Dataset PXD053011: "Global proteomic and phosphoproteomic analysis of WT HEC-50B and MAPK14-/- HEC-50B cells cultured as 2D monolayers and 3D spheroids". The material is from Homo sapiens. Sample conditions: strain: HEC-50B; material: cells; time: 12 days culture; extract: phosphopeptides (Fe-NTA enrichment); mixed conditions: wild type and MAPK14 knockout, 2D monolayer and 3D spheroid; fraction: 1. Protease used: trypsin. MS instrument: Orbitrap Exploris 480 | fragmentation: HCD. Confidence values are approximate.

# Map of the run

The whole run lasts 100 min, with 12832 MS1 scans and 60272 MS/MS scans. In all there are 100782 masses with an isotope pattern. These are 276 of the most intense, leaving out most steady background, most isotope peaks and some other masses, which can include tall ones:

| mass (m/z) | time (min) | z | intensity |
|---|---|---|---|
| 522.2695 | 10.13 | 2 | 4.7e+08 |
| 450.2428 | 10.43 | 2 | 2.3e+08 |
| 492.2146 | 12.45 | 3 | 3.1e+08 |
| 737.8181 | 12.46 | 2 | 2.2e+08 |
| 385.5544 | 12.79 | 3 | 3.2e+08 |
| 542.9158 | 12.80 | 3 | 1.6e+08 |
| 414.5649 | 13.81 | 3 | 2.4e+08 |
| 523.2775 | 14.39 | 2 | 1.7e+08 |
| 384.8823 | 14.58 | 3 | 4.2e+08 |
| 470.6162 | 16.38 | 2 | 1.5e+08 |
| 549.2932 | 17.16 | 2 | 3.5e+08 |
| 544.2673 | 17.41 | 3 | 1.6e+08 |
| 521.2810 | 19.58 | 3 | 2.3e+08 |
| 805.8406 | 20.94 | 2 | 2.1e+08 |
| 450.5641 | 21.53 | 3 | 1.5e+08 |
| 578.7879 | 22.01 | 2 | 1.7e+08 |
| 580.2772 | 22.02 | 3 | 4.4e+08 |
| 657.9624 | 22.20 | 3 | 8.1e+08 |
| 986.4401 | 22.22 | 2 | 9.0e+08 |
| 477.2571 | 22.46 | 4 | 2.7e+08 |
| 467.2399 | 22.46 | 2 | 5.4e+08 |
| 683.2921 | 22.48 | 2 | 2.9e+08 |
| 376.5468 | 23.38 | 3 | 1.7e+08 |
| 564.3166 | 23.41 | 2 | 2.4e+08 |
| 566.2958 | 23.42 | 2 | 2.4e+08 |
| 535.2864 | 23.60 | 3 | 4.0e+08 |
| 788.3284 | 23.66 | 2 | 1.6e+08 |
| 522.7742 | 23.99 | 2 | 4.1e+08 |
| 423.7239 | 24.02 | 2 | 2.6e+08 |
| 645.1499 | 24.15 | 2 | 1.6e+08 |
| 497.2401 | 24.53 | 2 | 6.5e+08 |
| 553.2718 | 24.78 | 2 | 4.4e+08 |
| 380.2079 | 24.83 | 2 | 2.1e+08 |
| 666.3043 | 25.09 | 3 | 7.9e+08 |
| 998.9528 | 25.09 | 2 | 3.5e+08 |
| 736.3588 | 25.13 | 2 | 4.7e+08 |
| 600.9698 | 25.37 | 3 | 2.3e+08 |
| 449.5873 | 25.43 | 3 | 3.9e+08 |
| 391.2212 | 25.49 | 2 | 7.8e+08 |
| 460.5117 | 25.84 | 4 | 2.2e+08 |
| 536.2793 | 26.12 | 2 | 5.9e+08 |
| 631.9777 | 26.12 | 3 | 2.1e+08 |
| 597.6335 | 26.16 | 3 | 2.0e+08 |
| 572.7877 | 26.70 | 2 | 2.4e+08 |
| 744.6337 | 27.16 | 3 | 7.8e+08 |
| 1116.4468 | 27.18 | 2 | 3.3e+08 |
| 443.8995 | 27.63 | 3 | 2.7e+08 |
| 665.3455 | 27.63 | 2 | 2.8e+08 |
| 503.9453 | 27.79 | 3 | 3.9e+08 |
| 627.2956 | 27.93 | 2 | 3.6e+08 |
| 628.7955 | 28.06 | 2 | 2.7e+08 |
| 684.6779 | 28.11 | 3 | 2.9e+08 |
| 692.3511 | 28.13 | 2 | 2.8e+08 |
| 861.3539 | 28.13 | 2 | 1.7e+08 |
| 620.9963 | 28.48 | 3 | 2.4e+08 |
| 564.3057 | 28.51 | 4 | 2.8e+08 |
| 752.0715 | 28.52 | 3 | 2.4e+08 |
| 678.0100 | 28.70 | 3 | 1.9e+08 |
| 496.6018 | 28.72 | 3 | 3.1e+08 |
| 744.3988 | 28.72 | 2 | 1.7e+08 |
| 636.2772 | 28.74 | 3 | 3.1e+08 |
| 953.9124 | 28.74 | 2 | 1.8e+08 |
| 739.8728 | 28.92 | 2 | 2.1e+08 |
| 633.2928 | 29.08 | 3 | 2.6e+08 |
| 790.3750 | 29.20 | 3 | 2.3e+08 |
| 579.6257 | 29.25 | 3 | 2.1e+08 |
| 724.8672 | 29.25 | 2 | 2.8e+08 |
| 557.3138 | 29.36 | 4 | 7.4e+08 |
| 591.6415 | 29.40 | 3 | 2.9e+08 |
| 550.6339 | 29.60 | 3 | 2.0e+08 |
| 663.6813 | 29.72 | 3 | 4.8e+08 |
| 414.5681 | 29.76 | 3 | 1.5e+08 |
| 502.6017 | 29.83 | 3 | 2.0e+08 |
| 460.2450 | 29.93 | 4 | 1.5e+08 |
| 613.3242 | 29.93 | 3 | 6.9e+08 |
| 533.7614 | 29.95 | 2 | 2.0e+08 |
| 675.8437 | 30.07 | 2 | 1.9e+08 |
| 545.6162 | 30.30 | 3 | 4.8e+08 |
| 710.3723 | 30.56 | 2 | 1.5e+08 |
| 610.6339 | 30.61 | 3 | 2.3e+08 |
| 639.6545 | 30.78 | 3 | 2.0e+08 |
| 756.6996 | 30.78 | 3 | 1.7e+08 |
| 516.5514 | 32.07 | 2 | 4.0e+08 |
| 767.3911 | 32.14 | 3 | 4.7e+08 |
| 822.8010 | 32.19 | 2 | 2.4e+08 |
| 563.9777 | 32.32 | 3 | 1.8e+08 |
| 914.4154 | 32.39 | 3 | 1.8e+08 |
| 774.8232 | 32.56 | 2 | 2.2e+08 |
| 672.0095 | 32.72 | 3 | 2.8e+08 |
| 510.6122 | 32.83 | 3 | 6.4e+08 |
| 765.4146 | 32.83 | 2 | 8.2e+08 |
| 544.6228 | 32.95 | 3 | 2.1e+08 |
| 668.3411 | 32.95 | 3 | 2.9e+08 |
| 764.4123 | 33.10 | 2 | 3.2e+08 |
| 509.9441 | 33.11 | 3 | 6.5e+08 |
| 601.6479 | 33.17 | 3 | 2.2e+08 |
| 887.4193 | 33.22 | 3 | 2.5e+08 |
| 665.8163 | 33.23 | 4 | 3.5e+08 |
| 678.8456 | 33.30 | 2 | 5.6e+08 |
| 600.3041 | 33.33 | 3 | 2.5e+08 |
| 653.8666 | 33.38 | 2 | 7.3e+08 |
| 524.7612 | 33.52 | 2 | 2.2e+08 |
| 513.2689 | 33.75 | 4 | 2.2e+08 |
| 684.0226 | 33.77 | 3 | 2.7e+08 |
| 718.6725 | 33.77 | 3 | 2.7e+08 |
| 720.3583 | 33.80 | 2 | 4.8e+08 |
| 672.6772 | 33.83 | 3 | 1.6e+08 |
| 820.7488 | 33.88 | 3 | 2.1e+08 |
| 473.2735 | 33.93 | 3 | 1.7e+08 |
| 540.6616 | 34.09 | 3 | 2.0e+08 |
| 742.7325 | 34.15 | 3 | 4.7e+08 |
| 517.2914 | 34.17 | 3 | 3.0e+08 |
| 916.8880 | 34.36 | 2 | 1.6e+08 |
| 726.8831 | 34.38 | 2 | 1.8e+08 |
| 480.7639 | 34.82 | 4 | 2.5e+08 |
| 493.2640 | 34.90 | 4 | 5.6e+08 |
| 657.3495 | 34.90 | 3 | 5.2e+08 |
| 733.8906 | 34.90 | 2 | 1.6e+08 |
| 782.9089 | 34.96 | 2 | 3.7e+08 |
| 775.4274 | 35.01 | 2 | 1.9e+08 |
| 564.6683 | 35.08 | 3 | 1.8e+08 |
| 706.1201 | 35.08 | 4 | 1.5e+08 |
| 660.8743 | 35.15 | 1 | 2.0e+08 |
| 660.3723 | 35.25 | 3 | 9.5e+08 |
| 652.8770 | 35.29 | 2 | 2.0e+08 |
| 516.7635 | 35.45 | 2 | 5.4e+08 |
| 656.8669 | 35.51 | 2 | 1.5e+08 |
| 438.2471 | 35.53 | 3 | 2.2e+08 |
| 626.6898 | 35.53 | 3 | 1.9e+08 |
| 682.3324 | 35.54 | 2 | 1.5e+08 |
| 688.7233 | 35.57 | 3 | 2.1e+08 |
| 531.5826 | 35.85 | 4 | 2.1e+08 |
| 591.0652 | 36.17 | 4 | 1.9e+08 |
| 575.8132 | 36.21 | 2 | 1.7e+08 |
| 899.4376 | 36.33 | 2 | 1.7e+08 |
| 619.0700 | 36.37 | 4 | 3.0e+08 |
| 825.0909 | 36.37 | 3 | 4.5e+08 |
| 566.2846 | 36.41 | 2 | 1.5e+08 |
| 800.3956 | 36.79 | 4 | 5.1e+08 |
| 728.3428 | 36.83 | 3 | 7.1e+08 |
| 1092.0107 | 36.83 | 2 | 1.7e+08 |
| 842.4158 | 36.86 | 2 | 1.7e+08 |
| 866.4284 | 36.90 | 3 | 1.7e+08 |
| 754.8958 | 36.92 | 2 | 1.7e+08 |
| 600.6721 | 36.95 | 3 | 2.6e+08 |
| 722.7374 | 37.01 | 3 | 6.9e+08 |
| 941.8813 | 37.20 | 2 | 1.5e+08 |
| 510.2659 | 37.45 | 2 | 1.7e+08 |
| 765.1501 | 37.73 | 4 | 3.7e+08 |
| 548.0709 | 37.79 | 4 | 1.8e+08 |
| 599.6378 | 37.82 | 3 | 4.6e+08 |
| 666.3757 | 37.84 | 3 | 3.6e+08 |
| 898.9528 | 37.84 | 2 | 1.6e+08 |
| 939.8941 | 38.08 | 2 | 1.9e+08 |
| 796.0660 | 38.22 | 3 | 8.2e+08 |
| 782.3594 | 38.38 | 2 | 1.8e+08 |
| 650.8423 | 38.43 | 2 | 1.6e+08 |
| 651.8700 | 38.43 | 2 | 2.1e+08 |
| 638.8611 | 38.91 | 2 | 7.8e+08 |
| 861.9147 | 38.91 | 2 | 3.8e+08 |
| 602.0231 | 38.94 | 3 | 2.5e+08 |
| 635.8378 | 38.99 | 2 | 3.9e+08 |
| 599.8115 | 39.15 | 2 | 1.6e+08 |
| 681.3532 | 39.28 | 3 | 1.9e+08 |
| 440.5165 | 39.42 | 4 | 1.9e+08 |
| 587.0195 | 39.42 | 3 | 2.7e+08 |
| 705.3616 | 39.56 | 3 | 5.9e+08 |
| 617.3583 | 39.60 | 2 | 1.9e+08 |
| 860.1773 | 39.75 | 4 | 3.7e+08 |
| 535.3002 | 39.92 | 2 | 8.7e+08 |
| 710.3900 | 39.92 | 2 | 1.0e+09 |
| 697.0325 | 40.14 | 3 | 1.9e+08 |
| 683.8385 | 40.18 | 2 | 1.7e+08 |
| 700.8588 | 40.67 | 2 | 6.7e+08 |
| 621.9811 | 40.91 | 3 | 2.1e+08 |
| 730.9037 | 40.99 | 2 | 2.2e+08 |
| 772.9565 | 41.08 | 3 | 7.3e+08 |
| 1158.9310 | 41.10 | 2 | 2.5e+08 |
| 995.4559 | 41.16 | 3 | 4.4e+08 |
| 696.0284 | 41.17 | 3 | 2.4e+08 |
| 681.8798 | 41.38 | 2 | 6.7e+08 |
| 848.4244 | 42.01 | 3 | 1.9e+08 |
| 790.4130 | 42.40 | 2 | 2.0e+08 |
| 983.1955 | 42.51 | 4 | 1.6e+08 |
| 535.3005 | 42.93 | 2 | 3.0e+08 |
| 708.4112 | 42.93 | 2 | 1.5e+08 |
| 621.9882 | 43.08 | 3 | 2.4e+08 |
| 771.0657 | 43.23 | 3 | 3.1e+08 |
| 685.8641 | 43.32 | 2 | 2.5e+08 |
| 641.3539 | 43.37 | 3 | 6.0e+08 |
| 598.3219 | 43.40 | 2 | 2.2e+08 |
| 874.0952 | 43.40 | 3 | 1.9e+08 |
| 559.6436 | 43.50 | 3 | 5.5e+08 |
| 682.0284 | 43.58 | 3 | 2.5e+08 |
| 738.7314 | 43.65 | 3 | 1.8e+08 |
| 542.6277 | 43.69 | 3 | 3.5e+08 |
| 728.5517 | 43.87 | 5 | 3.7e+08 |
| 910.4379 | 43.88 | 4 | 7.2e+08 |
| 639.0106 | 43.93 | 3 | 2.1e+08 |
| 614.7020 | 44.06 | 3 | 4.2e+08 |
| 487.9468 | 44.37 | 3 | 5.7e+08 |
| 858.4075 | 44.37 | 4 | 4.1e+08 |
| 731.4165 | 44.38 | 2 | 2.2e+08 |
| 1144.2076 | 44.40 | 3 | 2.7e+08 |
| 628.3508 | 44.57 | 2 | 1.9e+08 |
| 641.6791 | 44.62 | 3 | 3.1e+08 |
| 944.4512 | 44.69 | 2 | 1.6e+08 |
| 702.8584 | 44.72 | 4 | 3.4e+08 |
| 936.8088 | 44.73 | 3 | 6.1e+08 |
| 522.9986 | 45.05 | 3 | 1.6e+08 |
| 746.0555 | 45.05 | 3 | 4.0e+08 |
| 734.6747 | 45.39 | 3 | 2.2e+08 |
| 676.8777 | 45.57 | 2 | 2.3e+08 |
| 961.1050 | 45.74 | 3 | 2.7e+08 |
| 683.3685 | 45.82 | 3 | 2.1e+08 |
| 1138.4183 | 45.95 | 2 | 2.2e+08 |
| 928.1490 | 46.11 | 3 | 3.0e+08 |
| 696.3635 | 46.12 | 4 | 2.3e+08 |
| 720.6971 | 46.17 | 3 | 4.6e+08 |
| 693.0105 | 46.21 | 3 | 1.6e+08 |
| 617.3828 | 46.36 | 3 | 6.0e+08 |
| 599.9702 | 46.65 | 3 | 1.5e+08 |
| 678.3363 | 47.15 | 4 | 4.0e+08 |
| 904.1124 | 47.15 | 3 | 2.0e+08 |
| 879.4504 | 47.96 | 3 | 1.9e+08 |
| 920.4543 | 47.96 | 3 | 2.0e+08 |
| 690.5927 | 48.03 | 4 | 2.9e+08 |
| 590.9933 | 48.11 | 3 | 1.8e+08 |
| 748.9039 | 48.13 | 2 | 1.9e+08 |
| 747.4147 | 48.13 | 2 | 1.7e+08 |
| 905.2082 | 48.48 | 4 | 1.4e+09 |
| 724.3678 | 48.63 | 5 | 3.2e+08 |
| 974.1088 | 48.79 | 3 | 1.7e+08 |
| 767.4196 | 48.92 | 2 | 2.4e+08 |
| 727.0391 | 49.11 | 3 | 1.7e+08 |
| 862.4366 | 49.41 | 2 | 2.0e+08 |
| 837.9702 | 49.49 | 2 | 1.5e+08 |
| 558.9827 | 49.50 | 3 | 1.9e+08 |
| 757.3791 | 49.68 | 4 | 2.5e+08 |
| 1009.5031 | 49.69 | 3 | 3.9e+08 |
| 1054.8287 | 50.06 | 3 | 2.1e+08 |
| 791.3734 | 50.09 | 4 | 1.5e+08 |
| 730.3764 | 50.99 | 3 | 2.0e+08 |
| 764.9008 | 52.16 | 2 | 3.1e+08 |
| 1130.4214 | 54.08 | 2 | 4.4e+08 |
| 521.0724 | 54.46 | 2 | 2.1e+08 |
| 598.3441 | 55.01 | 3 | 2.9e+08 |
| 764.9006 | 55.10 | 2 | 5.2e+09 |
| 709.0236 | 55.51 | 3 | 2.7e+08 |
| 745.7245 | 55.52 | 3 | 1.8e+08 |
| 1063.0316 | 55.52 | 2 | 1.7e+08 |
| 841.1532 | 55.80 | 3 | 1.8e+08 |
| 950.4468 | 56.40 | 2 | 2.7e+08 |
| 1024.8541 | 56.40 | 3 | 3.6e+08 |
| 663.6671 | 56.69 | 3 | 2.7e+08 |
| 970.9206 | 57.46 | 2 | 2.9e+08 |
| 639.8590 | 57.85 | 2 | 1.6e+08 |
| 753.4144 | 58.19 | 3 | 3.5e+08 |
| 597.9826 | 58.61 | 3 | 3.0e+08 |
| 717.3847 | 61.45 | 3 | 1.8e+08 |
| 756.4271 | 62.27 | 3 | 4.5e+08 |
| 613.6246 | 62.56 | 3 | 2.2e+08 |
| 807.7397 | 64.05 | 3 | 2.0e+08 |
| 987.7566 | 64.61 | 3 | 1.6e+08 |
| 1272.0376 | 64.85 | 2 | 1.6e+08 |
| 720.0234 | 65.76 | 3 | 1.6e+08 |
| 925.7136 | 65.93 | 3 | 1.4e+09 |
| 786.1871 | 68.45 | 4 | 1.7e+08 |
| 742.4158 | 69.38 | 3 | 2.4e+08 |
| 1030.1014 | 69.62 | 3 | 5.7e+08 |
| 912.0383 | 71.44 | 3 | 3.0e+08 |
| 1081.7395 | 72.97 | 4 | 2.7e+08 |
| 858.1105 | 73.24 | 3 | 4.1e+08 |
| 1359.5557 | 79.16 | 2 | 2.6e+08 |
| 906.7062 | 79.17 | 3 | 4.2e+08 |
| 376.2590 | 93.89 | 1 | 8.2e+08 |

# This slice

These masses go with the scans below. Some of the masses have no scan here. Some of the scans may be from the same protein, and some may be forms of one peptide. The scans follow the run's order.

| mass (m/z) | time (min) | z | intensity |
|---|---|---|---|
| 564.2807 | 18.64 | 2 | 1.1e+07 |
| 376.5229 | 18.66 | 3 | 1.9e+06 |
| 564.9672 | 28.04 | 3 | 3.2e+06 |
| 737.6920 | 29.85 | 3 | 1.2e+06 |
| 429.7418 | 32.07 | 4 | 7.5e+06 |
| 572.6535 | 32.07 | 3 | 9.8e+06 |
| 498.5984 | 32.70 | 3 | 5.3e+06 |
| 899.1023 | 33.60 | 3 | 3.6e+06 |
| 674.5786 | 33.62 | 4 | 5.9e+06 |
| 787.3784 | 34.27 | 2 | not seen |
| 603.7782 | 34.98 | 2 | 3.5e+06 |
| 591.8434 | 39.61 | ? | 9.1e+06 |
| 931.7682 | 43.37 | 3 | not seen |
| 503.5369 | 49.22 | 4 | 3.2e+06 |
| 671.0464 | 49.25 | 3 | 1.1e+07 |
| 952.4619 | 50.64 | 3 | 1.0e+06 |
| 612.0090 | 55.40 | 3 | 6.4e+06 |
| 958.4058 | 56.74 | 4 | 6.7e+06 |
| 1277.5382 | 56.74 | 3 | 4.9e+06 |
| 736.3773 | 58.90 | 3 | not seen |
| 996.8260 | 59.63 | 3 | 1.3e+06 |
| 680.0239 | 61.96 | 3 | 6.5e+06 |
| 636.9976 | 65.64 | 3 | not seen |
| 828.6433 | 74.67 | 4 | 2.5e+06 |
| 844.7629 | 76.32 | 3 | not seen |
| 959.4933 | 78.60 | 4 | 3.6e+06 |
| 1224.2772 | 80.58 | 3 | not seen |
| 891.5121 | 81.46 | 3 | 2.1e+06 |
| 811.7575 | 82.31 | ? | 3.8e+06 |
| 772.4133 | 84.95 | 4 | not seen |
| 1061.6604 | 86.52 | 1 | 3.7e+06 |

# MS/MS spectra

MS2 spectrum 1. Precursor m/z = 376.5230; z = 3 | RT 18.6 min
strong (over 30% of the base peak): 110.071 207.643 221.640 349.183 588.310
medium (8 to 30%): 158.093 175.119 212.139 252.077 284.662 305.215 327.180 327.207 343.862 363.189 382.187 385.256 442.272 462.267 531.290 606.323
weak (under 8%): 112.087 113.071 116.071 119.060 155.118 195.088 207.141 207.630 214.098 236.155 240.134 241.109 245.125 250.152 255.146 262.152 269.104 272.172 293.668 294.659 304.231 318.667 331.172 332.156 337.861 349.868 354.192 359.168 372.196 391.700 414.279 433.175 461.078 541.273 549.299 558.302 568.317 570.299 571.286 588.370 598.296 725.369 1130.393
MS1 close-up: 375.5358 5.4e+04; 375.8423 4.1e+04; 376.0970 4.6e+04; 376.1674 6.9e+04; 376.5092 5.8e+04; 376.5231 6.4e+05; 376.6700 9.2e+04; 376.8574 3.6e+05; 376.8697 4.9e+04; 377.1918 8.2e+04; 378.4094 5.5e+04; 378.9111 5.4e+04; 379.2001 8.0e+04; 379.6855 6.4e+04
Fragment assignments:
- 175.119: y1 +R
- 262.152: y2 +S
- 349.183: y3 +S
- 462.267: y4 +L
- 442.272: b1 +[TMTpro]-H
- 221.640: b1^2
- 250.152: b2^2 +G
- 158.093: y1-NH3
- 245.125: y2-NH3
- 331.172: y3-H2O
- 332.156: y3-NH3
- 531.290: y5-H3PO4
- 588.310: y6-H3PO4
- 294.659: y6-H3PO4^2
- 568.317: b3-H3PO4
- 284.662: b3-H3PO4^2
- 414.279: a1
- 343.862: precursor-H3PO4^3
- 110.071: immonium H
- 112.087: immonium R-NH3
- 305.215: intact tag
ID: [TMTpro]-HGS[Phospho]LSSR
Probability: 0.99
Close rivals: none

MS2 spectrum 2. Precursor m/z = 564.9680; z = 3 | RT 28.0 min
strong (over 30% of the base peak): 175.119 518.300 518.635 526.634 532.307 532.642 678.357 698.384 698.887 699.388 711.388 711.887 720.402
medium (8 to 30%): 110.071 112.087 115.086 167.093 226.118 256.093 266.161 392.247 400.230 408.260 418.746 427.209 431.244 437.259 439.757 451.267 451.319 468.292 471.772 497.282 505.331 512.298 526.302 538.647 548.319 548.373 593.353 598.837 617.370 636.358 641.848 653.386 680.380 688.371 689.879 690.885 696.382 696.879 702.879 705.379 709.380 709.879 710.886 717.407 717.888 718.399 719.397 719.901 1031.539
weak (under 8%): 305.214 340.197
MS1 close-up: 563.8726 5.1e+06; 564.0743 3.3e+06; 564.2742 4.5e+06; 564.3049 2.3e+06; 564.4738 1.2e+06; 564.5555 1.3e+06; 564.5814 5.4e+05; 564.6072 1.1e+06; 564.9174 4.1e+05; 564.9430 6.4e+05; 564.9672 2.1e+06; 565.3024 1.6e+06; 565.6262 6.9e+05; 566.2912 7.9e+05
Fragment assignments:
- 175.119: y1 +R
- 400.230: y3 +PQ
- 653.386: y5 +PR
- 392.247: b1 +[TMTpro]-S
- 505.331: b2 +L
- 717.407: b4 +PD
- 437.259: b5^2 +R
- 636.358: y5-NH3
- 439.757: y7-H3PO4^2
- 471.772: b6-H3PO4^2
- 532.307: precursor-H3PO4^3
- 112.087: immonium R-NH3
- 305.214: intact tag
- 532.642: precursor-H3PO4^3 isotope
ID: [TMTpro]-SLPDRS[Phospho]PRPQR
Probability: 0.99
Close rivals: none

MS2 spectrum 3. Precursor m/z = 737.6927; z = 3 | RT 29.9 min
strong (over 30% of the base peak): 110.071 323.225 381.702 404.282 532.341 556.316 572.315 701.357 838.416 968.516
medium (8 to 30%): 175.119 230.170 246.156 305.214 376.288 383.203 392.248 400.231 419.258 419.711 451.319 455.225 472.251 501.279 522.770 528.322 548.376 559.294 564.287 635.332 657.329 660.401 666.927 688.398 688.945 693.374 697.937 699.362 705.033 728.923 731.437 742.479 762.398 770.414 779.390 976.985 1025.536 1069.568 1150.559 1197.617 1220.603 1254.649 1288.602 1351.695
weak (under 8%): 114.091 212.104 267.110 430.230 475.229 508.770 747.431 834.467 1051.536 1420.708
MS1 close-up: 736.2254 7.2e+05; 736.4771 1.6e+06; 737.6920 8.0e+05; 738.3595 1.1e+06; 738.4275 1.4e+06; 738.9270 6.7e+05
Fragment assignments:
- 175.119: y1 +R
- 246.156: y2 +A
- 472.251: y4 +PE
- 657.329: y6 +GQ
- 770.414: y7 +L
- 968.516: y9 +PT
- 1069.568: y10 +T
- 1197.617: y11 +Q
- 1254.649: y12 +G
- 1351.695: y13 +P
- 419.258: b1 +[TMTpro]-N
- 556.316: b2 +H
- 693.374: b3 +H
- 455.225: y4-NH3
- 1420.708: y14-H3PO4
- 779.390: y15-H3PO4^2
- 762.398: b4-H3PO4
- 381.702: b4-H3PO4^2
- 430.230: b5-H3PO4^2
- 522.770: b7-H3PO4^2
- 528.322: a2
- 705.033: precursor-H3PO4^3
- 110.071: immonium H
- 305.214: intact tag
ID: [TMTpro]-NHHS[Phospho]PGQTPTLGQPEAR
Probability: 0.99
Close rivals: none

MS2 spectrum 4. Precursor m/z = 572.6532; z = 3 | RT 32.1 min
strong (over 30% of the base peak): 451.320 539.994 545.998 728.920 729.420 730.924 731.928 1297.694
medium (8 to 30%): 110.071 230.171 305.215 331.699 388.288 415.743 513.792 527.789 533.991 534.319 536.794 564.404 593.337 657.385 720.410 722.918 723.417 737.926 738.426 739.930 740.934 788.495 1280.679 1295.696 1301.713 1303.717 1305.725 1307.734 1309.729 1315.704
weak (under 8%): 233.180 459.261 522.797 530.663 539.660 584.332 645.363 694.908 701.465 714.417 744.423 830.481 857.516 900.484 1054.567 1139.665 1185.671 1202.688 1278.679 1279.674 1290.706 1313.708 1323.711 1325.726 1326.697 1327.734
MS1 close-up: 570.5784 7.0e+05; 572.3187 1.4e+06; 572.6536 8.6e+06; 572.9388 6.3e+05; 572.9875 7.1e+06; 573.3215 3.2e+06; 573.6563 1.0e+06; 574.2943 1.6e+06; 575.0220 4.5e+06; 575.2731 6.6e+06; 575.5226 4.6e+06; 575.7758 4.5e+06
Fragment assignments:
- 451.320: y1 +K[TMTpro]
- 564.404: y2 +L
- 701.465: y3 +H
- 788.495: y4 +S
- 1054.567: y6 +VS[Phospho]
- 527.789: y6^2
- 331.699: b3^2 +[TMTpro]-SNR
- 857.516: y5-H3PO4
- 645.363: b3-NH3
- 830.481: b5-H3PO4
- 415.743: b5-H3PO4^2
- 459.261: b6-H3PO4^2
- 584.332: b8-H3PO4^2
- 539.994: precursor-H3PO4^3
- 110.071: immonium H
- 305.215: intact tag
ID: [TMTpro]-SNRVS[Phospho]SHLK[TMTpro]
Probability: 0.98
Close rivals: none

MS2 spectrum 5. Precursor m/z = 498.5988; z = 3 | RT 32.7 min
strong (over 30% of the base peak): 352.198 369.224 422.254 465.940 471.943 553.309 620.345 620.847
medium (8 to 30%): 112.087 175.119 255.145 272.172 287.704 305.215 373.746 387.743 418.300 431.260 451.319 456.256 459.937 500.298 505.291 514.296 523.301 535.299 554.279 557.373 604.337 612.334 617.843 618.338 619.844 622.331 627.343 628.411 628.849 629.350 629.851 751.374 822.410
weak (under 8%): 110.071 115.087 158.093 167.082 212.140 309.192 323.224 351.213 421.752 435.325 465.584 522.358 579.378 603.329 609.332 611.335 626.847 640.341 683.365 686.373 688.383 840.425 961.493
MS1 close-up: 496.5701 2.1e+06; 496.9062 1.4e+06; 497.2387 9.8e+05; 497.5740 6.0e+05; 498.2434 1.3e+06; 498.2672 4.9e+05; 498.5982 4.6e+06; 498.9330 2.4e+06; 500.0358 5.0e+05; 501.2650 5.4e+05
Fragment assignments:
- 175.119: y1 +R
- 272.172: y2 +P
- 369.224: y3 +P
- 456.256: y4 +S
- 553.309: y5 +P
- 418.300: b1 +[TMTpro]-L
- 287.704: b2^2 +R
- 323.224: b3^2 +A
- 387.743: b4^2 +E
- 158.093: y1-NH3
- 255.145: y2-NH3
- 351.213: y3-H2O
- 352.198: y3-NH3
- 535.299: y5-H2O
- 622.331: y6-H3PO4
- 751.374: y7-H3PO4
- 822.410: y8-H3PO4
- 557.373: b2-NH3
- 628.411: b3-NH3
- 422.254: b5-H3PO4^2
- 514.296: b7-H3PO4^2
- 554.279: b7-H2O^2
- 465.940: precursor-H3PO4^3
- 112.087: immonium R-NH3
- 305.215: intact tag
ID: [TMTpro]-LRAES[Phospho]PSPPR
Probability: 0.99
Close rivals: none

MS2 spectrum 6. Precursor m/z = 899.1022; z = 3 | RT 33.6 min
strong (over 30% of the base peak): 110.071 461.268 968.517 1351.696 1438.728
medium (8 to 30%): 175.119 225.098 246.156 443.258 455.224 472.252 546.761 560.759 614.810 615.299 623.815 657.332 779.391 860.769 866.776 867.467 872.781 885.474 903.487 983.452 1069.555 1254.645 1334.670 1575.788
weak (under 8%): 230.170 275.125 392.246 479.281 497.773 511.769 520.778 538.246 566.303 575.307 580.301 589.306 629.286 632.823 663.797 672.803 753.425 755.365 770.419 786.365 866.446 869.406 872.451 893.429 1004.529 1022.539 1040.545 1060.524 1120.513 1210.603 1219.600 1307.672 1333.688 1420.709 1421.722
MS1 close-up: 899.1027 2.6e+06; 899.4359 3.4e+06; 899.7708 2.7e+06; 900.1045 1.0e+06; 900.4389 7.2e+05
Compared with scan 3, the neutral mass is about 484.23 Da heavier. The peaks in common include that scan's y2, y4, y6, y7, y9, y10, y12 and y13.
Fragment assignments:
- 175.119: y1 +R
- 246.156: y2 +A
- 472.252: y4 +PE
- 657.332: y6 +GQ
- 770.419: y7 +L
- 968.517: y9 +PT
- 1069.555: y10 +T
- 1254.645: y12 +GQ
- 1351.696: y13 +P
- 1438.728: y14 +S
- 1575.788: y15 +H
- 392.246: b1 +[TMTpro]-S
- 755.365: b4 +S[Phospho]PV
- 869.406: b5 +N
- 983.452: b6 +N
- 1120.513: b7 +H
- 560.759: b7^2
- 629.286: b8^2 +H
- 672.803: b9^2 +S
- 455.224: y4-NH3
- 1333.688: y13-H2O
- 1334.670: y13-NH3
- 1420.709: y14-H2O
- 779.391: y15-H2O^2
- 1060.524: y20-NH3^2
- 461.268: b2-H3PO4
- 885.474: b6-H3PO4
- 1022.539: b7-H3PO4
- 511.769: b7-H3PO4^2
- 580.301: b8-H3PO4^2
- 623.815: b9-H3PO4^2
- 663.797: b9-H2O^2
- 866.446: precursor-H3PO4^3
- 893.429: precursor-NH3^3
- 225.098: int HS
- 275.125: int HH
- 110.071: immonium H
- 1421.722: y14-H2O isotope
ID: [TMTpro]-SS[Phospho]PVNNHHSPGQTPTLGQPEAR
Probability: 0.98
Close rivals: none

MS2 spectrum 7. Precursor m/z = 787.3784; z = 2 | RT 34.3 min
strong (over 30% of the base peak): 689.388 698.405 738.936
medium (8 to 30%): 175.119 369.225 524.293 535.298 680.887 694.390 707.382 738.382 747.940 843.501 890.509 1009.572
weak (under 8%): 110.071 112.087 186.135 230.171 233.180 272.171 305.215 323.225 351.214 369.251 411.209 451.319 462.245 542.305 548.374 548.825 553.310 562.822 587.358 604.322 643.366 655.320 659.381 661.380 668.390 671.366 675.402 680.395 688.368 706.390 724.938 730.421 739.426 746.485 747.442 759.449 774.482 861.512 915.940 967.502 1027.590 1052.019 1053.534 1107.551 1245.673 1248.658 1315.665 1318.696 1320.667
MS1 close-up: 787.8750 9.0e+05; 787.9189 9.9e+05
Relative to scan 5, the neutral mass is about 79.97 Da heavier. The peaks in common include scan 5's y1, y2 and y3.
Fragment assignments:
- 175.119: y1 +R
- 272.171: y2 +P
- 369.225: y3 +P
- 774.482: b4
- 351.214: y3-H2O
- 535.298: y5-H3PO4
- 843.501: b5-H3PO4
- 462.245: b5-H2O^2
- 1107.551: b7-H3PO4
- 746.485: a4
- 738.382: precursor-H3PO4^2
- 112.087: immonium R-NH3
- 305.215: intact tag
ID: [TMTpro]-LRAES[Phospho]PS[Phospho]PPR
Probability: 0.99
Close rivals: none

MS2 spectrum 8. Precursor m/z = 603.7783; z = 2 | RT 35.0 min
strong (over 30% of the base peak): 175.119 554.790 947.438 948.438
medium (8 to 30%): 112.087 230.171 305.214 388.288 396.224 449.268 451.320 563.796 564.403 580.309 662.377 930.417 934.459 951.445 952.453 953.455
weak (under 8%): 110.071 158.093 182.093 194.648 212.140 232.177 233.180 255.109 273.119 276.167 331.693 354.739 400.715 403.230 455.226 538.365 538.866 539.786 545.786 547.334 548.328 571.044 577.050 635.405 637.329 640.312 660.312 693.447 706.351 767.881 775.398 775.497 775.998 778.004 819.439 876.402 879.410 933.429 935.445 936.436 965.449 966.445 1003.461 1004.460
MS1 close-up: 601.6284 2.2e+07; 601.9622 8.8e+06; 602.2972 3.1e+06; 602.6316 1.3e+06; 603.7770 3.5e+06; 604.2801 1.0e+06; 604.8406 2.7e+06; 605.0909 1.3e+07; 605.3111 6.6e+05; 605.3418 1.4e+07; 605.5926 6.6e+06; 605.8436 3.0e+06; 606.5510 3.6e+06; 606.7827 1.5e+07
Fragment assignments:
- 175.119: y1 +R
- 403.230: y3 +LD
- 449.268: b2 +[TMTpro]-GS
- 580.309: b3 +M
- 637.329: b4 +G
- 158.093: y1-NH3
- 273.119: y2-NH3
- 660.312: y6-H3PO4
- 706.351: b5-H3PO4
- 819.439: b6-H3PO4
- 934.459: b7-H3PO4
- 554.790: precursor-H3PO4^2
- 112.087: immonium R-NH3
- 305.214: intact tag
ID: [TMTpro]-GSMGS[Phospho]LDR
Probability: 0.99
Close rivals: none

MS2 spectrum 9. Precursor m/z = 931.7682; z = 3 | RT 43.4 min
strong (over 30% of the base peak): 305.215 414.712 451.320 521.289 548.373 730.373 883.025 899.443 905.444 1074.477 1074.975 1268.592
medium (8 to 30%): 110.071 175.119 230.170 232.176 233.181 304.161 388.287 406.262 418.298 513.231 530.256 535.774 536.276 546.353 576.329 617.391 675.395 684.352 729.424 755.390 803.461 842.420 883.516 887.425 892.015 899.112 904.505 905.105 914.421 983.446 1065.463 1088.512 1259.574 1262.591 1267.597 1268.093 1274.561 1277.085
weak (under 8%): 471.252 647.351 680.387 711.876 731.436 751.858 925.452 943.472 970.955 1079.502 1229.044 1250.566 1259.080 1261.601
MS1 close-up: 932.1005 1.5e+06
Fragment assignments:
- 451.320: y1 +K[TMTpro]
- 548.373: y2 +P
- 406.262: b1 +[TMTpro]-T
- 521.289: b2 +D
- 684.352: b3 +Y
- 755.390: b4 +A
- 842.420: b5 +S
- 943.472: b6 +T
- 1274.561: b9 +SED
- 617.391: y3-H3PO4
- 731.436: y4-H3PO4
- 751.858: y10-NH3^2
- 925.452: b6-H2O
- 1074.477: b17-H3PO4^2
- 899.112: precursor-H3PO4^3
- 305.215: intact tag
- 899.443: precursor-H3PO4^3 isotope
- 1074.975: b17-H3PO4^2 isotope
ID: [TMTpro]-TDYASTSEDEFGSNRNS[Phospho]PK[TMTpro]
Probability: 0.95
Close rivals: none

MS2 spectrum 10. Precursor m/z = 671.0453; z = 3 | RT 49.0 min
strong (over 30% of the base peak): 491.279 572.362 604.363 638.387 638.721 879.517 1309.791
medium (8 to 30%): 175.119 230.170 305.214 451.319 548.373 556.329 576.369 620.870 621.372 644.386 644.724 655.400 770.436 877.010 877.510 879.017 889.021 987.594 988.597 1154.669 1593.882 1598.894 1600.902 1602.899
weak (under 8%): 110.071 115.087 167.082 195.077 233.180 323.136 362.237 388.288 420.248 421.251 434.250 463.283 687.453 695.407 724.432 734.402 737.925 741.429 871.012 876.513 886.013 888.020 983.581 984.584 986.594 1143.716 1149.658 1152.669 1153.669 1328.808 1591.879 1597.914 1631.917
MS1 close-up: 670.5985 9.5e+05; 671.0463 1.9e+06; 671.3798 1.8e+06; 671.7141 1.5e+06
Fragment assignments:
- 451.319: y1 +K[TMTpro]
- 548.373: y2 +P
- 1143.716: y7
- 572.362: y7^2
- 362.237: b1 +[TMTpro]-G
- 491.279: b2 +E
- 604.363: b3 +I
- 687.453: y3-NH3
- 1309.791: y9-H3PO4
- 655.400: y9-H3PO4^2
- 770.436: b5-H3PO4
- 463.283: a2
- 576.369: a3
- 638.387: precursor-H3PO4^3
- 305.214: intact tag
- 638.721: precursor-H3PO4^3 isotope
ID: [TMTpro]-GEIPS[Phospho]PQLTRPK[TMTpro]
Probability: 0.99
Close rivals: none

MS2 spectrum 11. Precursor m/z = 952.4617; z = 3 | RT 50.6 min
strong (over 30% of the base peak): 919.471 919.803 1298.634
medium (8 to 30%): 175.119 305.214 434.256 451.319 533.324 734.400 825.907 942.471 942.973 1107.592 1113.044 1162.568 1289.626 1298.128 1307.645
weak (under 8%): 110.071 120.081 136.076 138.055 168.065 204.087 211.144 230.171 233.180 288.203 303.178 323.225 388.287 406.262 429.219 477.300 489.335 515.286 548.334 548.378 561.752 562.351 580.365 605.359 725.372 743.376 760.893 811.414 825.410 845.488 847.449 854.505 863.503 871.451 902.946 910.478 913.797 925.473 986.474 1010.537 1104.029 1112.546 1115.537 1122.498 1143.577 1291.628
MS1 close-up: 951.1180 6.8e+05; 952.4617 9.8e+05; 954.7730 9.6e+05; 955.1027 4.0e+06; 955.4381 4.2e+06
Fragment assignments:
- 175.119: y1 +R
- 303.178: y2 +Q
- 434.256: b1 +[TMTpro]-E
- 533.324: b2 +V
- 515.286: b7^2
- 725.372: b10^2 +YQE
- 760.893: b11^2 +A
- 825.410: b12^2 +E
- 429.219: y4-H3PO4
- 743.376: y8-H3PO4
- 1010.537: y11-H3PO4
- 1107.592: y12-H3PO4
- 1112.546: y22-H3PO4^2
- 406.262: a1
- 919.471: precursor-H3PO4^3
- 136.076: immonium Y
- 305.214: intact tag
- 825.907: b12^2 isotope
- 919.803: precursor-H3PO4^3 isotope
- 1113.044: y22-H3PO4^2 isotope
ID: [TMTpro]-EVPGADRYQEAEPGPLGSAVGS[Phospho]QR selected as M+1
Probability: 0.70
Close rivals: [TMTpro]-EVPGADRYQEAEPGPLGS[Phospho]AVGSQR selected as M+1 (confidence 0.20)
The site of the modification is ambiguous.

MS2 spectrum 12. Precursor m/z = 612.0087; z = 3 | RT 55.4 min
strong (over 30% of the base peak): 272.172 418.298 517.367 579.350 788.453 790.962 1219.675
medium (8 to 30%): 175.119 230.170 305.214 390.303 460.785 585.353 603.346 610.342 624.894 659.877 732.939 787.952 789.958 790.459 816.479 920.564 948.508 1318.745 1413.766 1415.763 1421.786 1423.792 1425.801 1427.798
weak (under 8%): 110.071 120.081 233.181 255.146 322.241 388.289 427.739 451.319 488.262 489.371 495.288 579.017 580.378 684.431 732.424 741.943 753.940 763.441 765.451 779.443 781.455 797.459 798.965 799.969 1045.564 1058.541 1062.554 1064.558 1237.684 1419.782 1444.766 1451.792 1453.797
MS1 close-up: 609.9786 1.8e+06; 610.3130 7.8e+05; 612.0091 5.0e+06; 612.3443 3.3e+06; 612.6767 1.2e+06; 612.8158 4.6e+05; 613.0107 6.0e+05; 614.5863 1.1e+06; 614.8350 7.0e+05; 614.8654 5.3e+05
Fragment assignments:
- 175.119: y1 +R
- 272.172: y2 +P
- 418.298: b1 +[TMTpro]-L
- 517.367: b2 +V
- 816.479: b5 +PSD
- 624.894: b6^2 +K[TMTpro]
- 255.146: y2-NH3
- 488.262: y4-H3PO4
- 920.564: y5-H3PO4
- 460.785: y5-H3PO4^2
- 1219.675: y8-H3PO4
- 610.342: y8-H3PO4^2
- 1318.745: y9-H3PO4
- 659.877: y9-H3PO4^2
- 732.939: b8-H3PO4^2
- 390.303: a1
- 489.371: a2
- 579.350: precursor-H3PO4^3
- 580.378: int K[TMTpro]F
- 732.424: int PSDK[TMTpro]
- 120.081: immonium F
- 305.214: intact tag
ID: [TMTpro]-LVPSDK[TMTpro]FS[Phospho]PR
Probability: 0.99
Close rivals: none

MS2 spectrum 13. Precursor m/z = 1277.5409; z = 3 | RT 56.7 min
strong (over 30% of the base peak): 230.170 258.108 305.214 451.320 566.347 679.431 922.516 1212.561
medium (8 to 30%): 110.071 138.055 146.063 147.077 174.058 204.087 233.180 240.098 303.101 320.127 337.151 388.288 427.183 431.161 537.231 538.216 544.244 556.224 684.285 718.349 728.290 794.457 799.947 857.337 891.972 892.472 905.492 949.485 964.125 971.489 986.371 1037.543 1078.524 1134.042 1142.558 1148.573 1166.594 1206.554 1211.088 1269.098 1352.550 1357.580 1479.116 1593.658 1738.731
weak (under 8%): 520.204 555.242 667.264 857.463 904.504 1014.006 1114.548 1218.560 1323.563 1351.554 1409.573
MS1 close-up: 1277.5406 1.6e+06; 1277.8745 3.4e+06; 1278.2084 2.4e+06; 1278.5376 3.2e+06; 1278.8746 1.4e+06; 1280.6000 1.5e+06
Fragment assignments:
- 451.320: y1 +K[TMTpro]
- 566.347: y2 +D
- 679.431: y3 +L
- 794.457: y4 +D
- 922.516: y5 +Q
- 1037.543: y6 +D
- 1166.594: y7 +E
- 799.947: y8^2 +K[TMTpro]
- 857.463: y9^2 +D
- 174.058: b1 +[Acetyl]-M
- 303.101: b2 +E
- 431.161: b3 +Q
- 544.244: b4 +L
- 904.504: y5-H2O
- 905.492: y5-NH3
- 1148.573: y7-H2O
- 891.972: y10-H3PO4^2
- 949.485: y11-H3PO4^2
- 1014.006: y12-H3PO4^2
- 1078.524: y13-H3PO4^2
- 1142.558: y15-H3PO4^2
- 1211.088: y16-H3PO4^2
- 728.290: b6-H3PO4
- 857.337: b7-H3PO4
- 986.371: b8-H3PO4
- 1351.554: b11-H3PO4
- 146.063: a1
- 240.098: int EQ-H2O
- 258.108: int EQ
- 110.071: immonium H
- 305.214: intact tag
- 892.472: y10-H3PO4^2 isotope
- 1352.550: b11-H3PO4 isotope
ID: [Acetyl]-MEQLS[Phospho]DEEIDHGAEEDS[Phospho]DK[TMTpro]EDQDLDK[TMTpro]
Probability: 0.99
Close rivals: none

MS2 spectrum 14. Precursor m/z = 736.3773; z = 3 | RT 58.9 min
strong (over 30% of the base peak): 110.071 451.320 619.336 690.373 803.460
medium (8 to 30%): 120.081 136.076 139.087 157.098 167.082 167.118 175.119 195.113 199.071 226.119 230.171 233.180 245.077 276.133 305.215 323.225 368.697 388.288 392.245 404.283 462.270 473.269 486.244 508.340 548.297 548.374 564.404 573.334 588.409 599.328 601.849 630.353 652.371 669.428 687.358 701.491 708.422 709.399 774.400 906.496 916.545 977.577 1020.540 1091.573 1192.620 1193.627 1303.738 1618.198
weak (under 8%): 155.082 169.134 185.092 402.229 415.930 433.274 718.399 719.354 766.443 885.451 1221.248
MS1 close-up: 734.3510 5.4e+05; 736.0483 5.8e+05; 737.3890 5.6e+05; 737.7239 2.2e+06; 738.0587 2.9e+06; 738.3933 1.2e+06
Fragment assignments:
- 175.119: y1 +R
- 548.297: b2 +[TMTpro]-EN
- 619.336: b3 +A
- 690.373: b4 +A
- 803.460: b5 +L
- 916.545: b6 +L
- 486.244: y4-H3PO4
- 599.328: y5-H3PO4
- 368.697: y6-H3PO4^2
- 906.496: y8-H3PO4
- 1020.540: y9-H3PO4
- 1091.573: y10-H3PO4
- 1192.620: y11-H3PO4
- 110.071: immonium H
- 305.215: intact tag
- 1193.627: y11-H3PO4 isotope
ID: [TMTpro]-ENAALLTANGLHLS[Phospho]QNR selected as M+1
Probability: 0.90
Close rivals: none

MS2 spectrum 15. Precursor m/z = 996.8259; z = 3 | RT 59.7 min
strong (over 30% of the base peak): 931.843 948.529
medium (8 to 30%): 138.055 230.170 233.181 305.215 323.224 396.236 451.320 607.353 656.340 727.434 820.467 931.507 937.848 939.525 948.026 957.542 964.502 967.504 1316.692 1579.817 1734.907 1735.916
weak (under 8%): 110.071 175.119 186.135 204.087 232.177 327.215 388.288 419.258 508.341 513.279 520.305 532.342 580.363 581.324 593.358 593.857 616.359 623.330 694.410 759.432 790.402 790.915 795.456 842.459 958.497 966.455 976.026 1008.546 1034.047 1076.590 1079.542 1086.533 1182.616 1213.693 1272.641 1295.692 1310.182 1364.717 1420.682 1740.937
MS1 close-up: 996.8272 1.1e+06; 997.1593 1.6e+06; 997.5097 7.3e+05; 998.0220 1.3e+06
Fragment assignments: none made
ID: not identified

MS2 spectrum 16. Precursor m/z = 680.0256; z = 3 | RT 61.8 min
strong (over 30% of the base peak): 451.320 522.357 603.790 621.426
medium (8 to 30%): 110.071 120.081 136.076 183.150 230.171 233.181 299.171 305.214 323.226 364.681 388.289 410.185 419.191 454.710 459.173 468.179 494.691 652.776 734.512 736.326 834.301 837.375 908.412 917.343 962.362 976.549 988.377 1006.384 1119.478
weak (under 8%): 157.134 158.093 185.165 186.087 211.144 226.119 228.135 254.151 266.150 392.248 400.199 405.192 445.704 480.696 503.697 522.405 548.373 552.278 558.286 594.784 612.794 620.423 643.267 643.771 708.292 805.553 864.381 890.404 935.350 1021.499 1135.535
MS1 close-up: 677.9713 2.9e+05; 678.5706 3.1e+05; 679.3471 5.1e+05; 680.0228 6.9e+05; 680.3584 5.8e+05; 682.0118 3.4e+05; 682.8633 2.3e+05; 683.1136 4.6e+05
Fragment assignments:
- 451.320: y1 +K[TMTpro]
- 522.357: y2 +A
- 621.426: y3 +V
- 734.512: y4 +I
- 805.553: y5 +A
- 392.248: b1 +[TMTpro]-S
- 552.278: b2 +C[Carbamidomethyl]
- 834.301: b4 +S[Phospho]D
- 935.350: b5 +T
- 1006.384: b6 +A
- 1119.478: b7 +L
- 736.326: b4-H3PO4
- 837.375: b5-H3PO4
- 917.343: b5-H2O
- 908.412: b6-H3PO4
- 988.377: b6-H2O
- 1021.499: b7-H3PO4
- 1135.535: b8-H3PO4
- 158.093: int NA-CO
- 186.087: int NA
- 228.135: int LN
- 299.171: int ALN
- 305.214: intact tag
ID: [TMTpro]-SC[Carbamidomethyl]S[Phospho]DTALNAIVAK[TMTpro]
Probability: 0.99
Close rivals: none

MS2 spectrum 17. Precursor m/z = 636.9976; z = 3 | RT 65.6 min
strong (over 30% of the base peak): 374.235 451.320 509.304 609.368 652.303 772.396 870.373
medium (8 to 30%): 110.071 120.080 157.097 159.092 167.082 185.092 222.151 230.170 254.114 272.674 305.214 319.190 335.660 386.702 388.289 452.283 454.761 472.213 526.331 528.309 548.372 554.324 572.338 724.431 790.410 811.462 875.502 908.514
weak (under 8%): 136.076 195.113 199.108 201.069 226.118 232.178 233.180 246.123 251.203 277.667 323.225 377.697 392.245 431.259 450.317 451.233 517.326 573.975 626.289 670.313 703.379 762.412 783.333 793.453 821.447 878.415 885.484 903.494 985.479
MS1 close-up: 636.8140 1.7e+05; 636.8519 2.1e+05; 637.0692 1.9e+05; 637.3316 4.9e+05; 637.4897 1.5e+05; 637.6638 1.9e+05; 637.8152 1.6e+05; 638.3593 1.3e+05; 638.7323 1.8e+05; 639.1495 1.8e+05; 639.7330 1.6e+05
Fragment assignments:
- 451.320: y1 +K[TMTpro]
- 724.431: y3 +SW
- 811.462: y4 +S
- 908.514: y5 +P
- 454.761: y5^2
- 472.213: b1 +[TMTpro]-S[Phospho]
- 670.313: b3 +PT
- 793.453: y4-H2O
- 572.338: b3-H3PO4
- 652.303: b3-H2O
- 703.379: b4-H3PO4
- 790.410: b5-H3PO4
- 870.373: b5-H2O
- 903.494: b6-H3PO4
- 159.092: immonium W
- 305.214: intact tag
ID: [TMTpro]-S[Phospho]PTMSLPSSWK[TMTpro]
Probability: 0.99
Close rivals: none

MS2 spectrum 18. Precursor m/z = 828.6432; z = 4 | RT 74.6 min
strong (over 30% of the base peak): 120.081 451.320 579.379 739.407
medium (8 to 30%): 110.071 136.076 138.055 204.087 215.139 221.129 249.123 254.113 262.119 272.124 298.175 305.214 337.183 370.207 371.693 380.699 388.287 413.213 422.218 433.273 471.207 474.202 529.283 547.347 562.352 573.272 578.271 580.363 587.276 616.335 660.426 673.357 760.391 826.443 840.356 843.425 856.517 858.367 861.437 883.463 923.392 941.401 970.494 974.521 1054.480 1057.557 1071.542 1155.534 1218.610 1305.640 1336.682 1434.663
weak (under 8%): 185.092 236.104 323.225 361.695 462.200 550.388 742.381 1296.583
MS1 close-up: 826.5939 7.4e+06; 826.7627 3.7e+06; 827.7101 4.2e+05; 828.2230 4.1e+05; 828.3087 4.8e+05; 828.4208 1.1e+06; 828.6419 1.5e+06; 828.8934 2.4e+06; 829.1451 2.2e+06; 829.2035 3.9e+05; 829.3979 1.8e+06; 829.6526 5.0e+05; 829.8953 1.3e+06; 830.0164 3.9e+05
Fragment assignments:
- 451.320: y1 +K[TMTpro]
- 579.379: y2 +Q
- 739.407: y3 +C[Carbamidomethyl]
- 370.207: y3^2
- 826.443: y4 +S
- 883.463: y5 +G
- 970.494: y6 +S
- 1071.542: y7 +T
- 1218.610: y8 +F
- 1305.640: y9 +S
- 433.273: b1 +[TMTpro]-Q
- 858.367: b5
- 1434.663: b10
- 562.352: y2-NH3
- 361.695: y3-NH3^2
- 616.335: b3-H3PO4
- 673.357: b4-H3PO4
- 760.391: b5-H3PO4
- 840.356: b5-H2O
- 861.437: b6-H3PO4
- 941.401: b6-H2O
- 974.521: b7-H3PO4
- 1054.480: b7-H2O
- 1155.534: b8-H2O
- 1336.682: b10-H3PO4
- 185.092: int PS
- 215.139: int TL
- 221.129: int TF-CO
- 249.123: int TF
- 254.113: int PSS-H2O
- 262.119: int FN
- 272.124: int PSS
- 474.202: int PSSMA
- 573.272: int PSSMAV
- 120.081: immonium F
- 305.214: intact tag
ID: [TMTpro]-QNS[Phospho]GSTLTFNPSSMAVSFTSGSC[Carbamidomethyl]QK[TMTpro]
Probability: 0.99
Close rivals: none

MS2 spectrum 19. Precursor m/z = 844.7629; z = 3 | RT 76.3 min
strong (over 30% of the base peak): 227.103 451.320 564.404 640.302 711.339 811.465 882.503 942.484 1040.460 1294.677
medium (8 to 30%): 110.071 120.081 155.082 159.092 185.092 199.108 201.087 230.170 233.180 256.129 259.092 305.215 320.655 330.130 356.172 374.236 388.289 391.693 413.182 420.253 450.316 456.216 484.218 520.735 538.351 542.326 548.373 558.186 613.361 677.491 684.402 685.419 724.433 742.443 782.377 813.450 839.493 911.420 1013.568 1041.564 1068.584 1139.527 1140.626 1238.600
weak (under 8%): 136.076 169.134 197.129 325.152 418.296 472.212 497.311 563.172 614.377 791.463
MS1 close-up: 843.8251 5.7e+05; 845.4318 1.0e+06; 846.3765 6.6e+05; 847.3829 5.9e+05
Fragment assignments:
- 451.320: y1 +K[TMTpro]
- 564.404: y2 +L
- 724.433: y3 +C[Carbamidomethyl]
- 811.465: y4 +S
- 882.503: y5 +A
- 1068.584: y6 +W
- 1294.677: y8 +PE
- 472.212: b1 +[TMTpro]-S[Phospho]
- 640.302: b3 +PA
- 711.339: b4 +A
- 782.377: b5 +A
- 911.420: b6 +E
- 1040.460: b7 +E
- 1139.527: b8 +V
- 1238.600: b9 +V
- 542.326: b3-H3PO4
- 613.361: b4-H3PO4
- 684.402: b5-H3PO4
- 813.450: b6-H3PO4
- 942.484: b7-H3PO4
- 1140.626: b9-H3PO4
- 169.134: int VP-CO
- 197.129: int VP
- 199.108: int PE-CO
- 201.087: int AE
- 227.103: int PE
- 259.092: int EE
- 330.130: int AEE
- 413.182: int PEW
- 484.218: int PEWA
- 159.092: immonium W
- 305.215: intact tag
ID: [TMTpro]-S[Phospho]PAAAEEVVPEWASC[Carbamidomethyl]LK[TMTpro]
Probability: 0.99
Close rivals: none

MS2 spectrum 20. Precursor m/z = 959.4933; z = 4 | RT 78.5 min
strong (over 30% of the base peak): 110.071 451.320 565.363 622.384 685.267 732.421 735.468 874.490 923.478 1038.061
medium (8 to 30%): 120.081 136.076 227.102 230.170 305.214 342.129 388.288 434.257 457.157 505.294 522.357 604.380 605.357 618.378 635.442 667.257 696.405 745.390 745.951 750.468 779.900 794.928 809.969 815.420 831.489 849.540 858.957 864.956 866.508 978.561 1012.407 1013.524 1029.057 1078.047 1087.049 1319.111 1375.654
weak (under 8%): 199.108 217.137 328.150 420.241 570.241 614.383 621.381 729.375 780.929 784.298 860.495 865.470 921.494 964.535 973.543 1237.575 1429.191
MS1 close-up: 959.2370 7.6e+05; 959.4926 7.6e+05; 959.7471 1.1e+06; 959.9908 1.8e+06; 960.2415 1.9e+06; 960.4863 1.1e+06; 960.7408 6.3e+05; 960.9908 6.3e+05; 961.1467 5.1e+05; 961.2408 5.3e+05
Fragment assignments:
- 451.320: y1 +K[TMTpro]
- 522.357: y2 +A
- 635.442: y3 +L
- 750.468: y4 +D
- 849.540: y5 +V
- 866.508: y12^2
- 1429.191: y23^2
- 434.257: b1 +[TMTpro]-E
- 505.294: b2 +A
- 618.378: b3 +L
- 732.421: b4 +N
- 831.489: b5 +V
- 978.561: b6 +F
- 1237.575: b20^2
- 1319.111: b21^2 +Y
- 1375.654: b22^2 +I
- 110.071: immonium H
- 120.081: immonium F
- 136.076: immonium Y
- 305.214: intact tag
ID: [TMTpro]-EALNVFGN[Deamidated]DYDTEDGTGVRDYIHVVDLAK[TMTpro]
Probability: 0.60
Close rivals: [TMTpro]-EALNVFGNDYDTEDGTGVRDYIHVVDLAK[TMTpro] selected as M+1 (confidence 0.30)
The extra dalton could be deamidation or an isotope peak.

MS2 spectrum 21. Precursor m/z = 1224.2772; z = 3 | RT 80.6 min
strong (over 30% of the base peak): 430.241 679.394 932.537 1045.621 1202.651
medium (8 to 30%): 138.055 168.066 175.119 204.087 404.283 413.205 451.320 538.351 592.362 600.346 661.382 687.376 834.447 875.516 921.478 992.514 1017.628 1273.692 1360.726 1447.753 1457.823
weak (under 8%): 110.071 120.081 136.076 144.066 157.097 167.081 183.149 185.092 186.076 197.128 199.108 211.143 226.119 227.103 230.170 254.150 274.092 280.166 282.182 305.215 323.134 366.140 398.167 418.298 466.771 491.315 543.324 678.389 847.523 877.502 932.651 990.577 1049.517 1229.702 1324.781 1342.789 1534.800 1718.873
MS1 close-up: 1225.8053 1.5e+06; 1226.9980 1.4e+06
Fragment assignments:
- 175.119: y1 +R
- 430.241: y4 +PGT
- 543.324: y5 +I
- 600.346: y6 +G
- 687.376: y7 +S
- 834.447: y8 +F
- 921.478: y9 +S
- 992.514: y10 +A
- 1202.651: y12 +PL
- 1273.692: y13 +A
- 1360.726: y14 +S
- 1447.753: y15 +S
- 1718.873: y18 +PSS
- 404.283: b1 +[TMTpro]-V
- 491.315: b2 +S
- 592.362: b3 +T
- 679.394: b4 +S
- 875.516: b6 +PV
- 932.537: b7 +G
- 1045.621: b8 +L
- 1229.702: b10 +PS
- 1342.789: b11 +I
- 1457.823: b12 +D
- 661.382: b4-H2O
- 1324.781: b11-H2O
- 847.523: a6
- 1017.628: a8
- 157.097: int VG
- 167.081: int SP-H2O
- 183.149: int LP-CO
- 185.092: int SP
- 197.128: int PV
- 211.143: int LP
- 254.150: int PVG
- 282.182: int APL
- 413.205: int PSID
- 120.081: immonium F
- 305.215: intact tag
ID: [TMTpro]-VSTSPVGLPSIDPSGSS[Phospho]PSSSSAPLASFSGIPGTR
Probability: 0.60
Close rivals: [TMTpro]-VSTSPVGLPSIDPS[Phospho]GSSPSSSSAPLASFSGIPGTR (confidence 0.20); [TMTpro]-VSTSPVGLPSIDPSGS[Phospho]SPSSSSAPLASFSGIPGTR (confidence 0.15)
The site of the modification is ambiguous.

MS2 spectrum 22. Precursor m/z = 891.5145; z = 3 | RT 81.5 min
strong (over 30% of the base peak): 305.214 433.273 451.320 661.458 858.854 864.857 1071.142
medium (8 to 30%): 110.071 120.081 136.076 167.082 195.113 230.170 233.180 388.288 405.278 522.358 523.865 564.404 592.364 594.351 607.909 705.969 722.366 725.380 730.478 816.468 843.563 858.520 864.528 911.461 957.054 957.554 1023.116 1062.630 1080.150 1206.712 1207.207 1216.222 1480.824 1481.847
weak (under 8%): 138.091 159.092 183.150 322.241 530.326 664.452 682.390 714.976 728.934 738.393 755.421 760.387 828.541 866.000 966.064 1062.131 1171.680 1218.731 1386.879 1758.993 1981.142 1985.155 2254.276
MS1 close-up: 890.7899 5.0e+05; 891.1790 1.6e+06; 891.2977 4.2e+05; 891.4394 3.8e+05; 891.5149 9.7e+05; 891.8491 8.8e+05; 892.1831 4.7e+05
Fragment assignments:
- 451.320: y1 +K[TMTpro]
- 564.404: y2 +I
- 661.458: y3 +P
- 682.390: y14^3
- 433.273: b1 +[TMTpro]-Q
- 530.326: b2 +P
- 594.351: b7^2
- 816.468: b11^2
- 866.000: b12^2 +V
- 730.478: y4-H3PO4
- 843.563: y5-H3PO4
- 1386.879: y10-H3PO4
- 1071.142: y16-H3PO4^2
- 957.054: b14-H3PO4^2
- 1062.131: b16-H3PO4^2
- 405.278: a1
- 858.520: precursor-H3PO4^3
- 195.113: int PP
- 755.421: int PPYQLR
- 120.081: immonium F
- 136.076: immonium Y
- 305.214: intact tag
- 858.854: precursor-H3PO4^3 isotope
- 957.554: b14-H3PO4^2 isotope
- 1062.630: b16-H3PO4^2 isotope
ID: [TMTpro]-QPPYQLRPSLFVLS[Phospho]PIK[TMTpro] selected as M+1
Probability: 0.99
Close rivals: none

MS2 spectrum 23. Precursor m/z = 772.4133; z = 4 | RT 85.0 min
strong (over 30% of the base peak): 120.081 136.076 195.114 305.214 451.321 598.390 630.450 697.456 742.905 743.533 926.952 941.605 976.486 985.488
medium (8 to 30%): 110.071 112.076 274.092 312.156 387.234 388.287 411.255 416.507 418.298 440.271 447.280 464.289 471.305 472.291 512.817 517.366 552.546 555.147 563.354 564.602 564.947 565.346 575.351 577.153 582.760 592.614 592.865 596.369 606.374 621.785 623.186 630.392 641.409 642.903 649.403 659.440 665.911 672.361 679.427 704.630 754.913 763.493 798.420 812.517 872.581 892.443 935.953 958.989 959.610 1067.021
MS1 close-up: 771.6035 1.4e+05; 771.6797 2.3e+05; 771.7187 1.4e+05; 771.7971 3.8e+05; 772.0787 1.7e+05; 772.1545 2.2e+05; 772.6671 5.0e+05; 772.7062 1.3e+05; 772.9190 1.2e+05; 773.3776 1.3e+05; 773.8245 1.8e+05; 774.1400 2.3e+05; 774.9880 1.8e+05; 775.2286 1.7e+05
Fragment assignments:
- 451.321: y1 +K[TMTpro]
- 411.255: y4^2 +LQE
- 517.366: b2 +[TMTpro]-VL
- 630.450: b3 +L
- 743.533: b4 +I
- 872.581: b5 +E
- 959.610: b6 +S
- 742.905: y10-H3PO4^2
- 958.989: y14-H3PO4^2
- 941.605: b6-H2O
- 305.214: intact tag
ID: [TMTpro]-VLLIESLATMEPDS[Phospho]RPELQEK[TMTpro]
Probability: 0.85
Close rivals: none

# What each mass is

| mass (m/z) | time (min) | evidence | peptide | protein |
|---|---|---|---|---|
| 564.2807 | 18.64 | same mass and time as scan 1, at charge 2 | [TMTpro]-HGS[Phospho]LSSR | RAPH1 |
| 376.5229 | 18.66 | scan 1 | [TMTpro]-HGS[Phospho]LSSR | RAPH1 |
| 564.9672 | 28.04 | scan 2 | [TMTpro]-SLPDRS[Phospho]PRPQR | SYNPO |
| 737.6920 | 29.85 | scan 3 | [TMTpro]-NHHS[Phospho]PGQTPTLGQPEAR | CEP170 (or a close relative) |
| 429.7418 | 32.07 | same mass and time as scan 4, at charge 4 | [TMTpro]-SNRVS[Phospho]SHLK[TMTpro] | DNMBP |
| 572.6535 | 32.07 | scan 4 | [TMTpro]-SNRVS[Phospho]SHLK[TMTpro] | DNMBP |
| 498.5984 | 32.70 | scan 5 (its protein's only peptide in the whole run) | [TMTpro]-LRAES[Phospho]PSPPR | MNX1 (rests on one peptide) |
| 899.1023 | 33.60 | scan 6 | [TMTpro]-SS[Phospho]PVNNHHSPGQTPTLGQPEAR | CEP170 (or a close relative) |
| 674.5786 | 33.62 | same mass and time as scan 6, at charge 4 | [TMTpro]-SS[Phospho]PVNNHHSPGQTPTLGQPEAR | CEP170 (or a close relative) |
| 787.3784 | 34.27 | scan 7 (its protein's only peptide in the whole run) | [TMTpro]-LRAES[Phospho]PS[Phospho]PPR | MNX1 (rests on one peptide) |
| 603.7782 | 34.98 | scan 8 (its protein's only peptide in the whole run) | [TMTpro]-GSMGS[Phospho]LDR | ARVCF (rests on one peptide) |
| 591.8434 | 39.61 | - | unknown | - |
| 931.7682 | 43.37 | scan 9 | [TMTpro]-TDYASTSEDEFGSNRNS[Phospho]PK[TMTpro] | CEP170 |
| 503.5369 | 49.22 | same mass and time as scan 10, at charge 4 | [TMTpro]-GEIPS[Phospho]PQLTRPK[TMTpro] | ANKHD1 |
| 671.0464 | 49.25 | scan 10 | [TMTpro]-GEIPS[Phospho]PQLTRPK[TMTpro] | ANKHD1 |
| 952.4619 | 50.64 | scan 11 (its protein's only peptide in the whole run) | [TMTpro]-EVPGADRYQEAEPGPLGSAVGS[Phospho]QR selected as M+1 (site uncertain) | ARVCF (rests on one peptide) |
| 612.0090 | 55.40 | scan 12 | [TMTpro]-LVPSDK[TMTpro]FS[Phospho]PR | CEP170 |
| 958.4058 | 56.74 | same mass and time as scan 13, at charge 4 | [Acetyl]-MEQLS[Phospho]DEEIDHGAEEDS[Phospho]DK[TMTpro]EDQDLDK[TMTpro] | RAPH1 |
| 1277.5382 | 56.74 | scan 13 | [Acetyl]-MEQLS[Phospho]DEEIDHGAEEDS[Phospho]DK[TMTpro]EDQDLDK[TMTpro] | RAPH1 |
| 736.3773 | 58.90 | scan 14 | [TMTpro]-ENAALLTANGLHLS[Phospho]QNR selected as M+1 | SYNPO |
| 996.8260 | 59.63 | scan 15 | unknown | - |
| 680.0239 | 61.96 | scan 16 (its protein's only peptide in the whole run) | [TMTpro]-SC[Carbamidomethyl]S[Phospho]DTALNAIVAK[TMTpro] | CDR2L (rests on one peptide) |
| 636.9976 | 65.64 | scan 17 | [TMTpro]-S[Phospho]PTMSLPSSWK[TMTpro] | SYNPO |
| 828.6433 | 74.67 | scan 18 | [TMTpro]-QNS[Phospho]GSTLTFNPSSMAVSFTSGSC[Carbamidomethyl]QK[TMTpro] | DNMBP |
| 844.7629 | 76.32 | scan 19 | [TMTpro]-S[Phospho]PAAAEEVVPEWASC[Carbamidomethyl]LK[TMTpro] | SYNPO |
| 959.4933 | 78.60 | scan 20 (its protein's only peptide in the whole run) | [TMTpro]-EALNVFGN[Deamidated]DYDTEDGTGVRDYIHVVDLAK[TMTpro] (uncertain) | GALE (rests on one peptide) |
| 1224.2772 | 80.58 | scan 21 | [TMTpro]-VSTSPVGLPSIDPSGSS[Phospho]PSSSSAPLASFSGIPGTR (site uncertain) | ANKHD1 (or a close relative) |
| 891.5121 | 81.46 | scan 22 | [TMTpro]-QPPYQLRPSLFVLS[Phospho]PIK[TMTpro] selected as M+1 | SYNPO |
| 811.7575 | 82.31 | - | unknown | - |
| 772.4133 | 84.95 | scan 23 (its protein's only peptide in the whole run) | [TMTpro]-VLLIESLATMEPDS[Phospho]RPELQEK[TMTpro] | ECPAS (rests on one peptide) |
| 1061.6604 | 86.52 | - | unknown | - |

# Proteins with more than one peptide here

- Scans 1 and 13: 2 peptides of Ras-associated and pleckstrin homology domains-containing protein 1 (RAPH1, Q70E73). These scans cover residues 1-26 and 1181-1187 of its 1250 residues.
- Scans 2, 14, 17, 19 and 22: 5 peptides of Synaptopodin (SYNPO, Q8N3V7). These scans cover residues 276-292, 520-530, 685-701, 754-764 and 806-822 of its 929 residues.
- Scans 3, 6, 9 and 12: 4 peptides of Centrosomal protein of 170 kDa (CEP170, Q5SW79). These scans cover residues 1191-1200, 1235-1253 and 1521-1542 of its 1584 residues. 2 of the peptides could also come from a close relative.
- Scans 4 and 18: 2 peptides of Dynamin-binding protein (DNMBP, Q6XZF7). These scans cover residues 1001-1009 and 1377-1401 of its 1577 residues.
- Scans 8 and 11: 2 peptides of Splicing regulator ARVCF (ARVCF, O00192). These scans cover residues 331-338 and 585-608 of its 962 residues.
- Scans 10 and 21: 2 peptides of Isoform 6 of Ankyrin repeat and KH domain-containing protein 1 (ANKHD1, Q8IWZ3-6). These scans cover residues 2278-2312 and 2535-2546 of its 2617 residues. 1 of the peptides could also come from a close relative.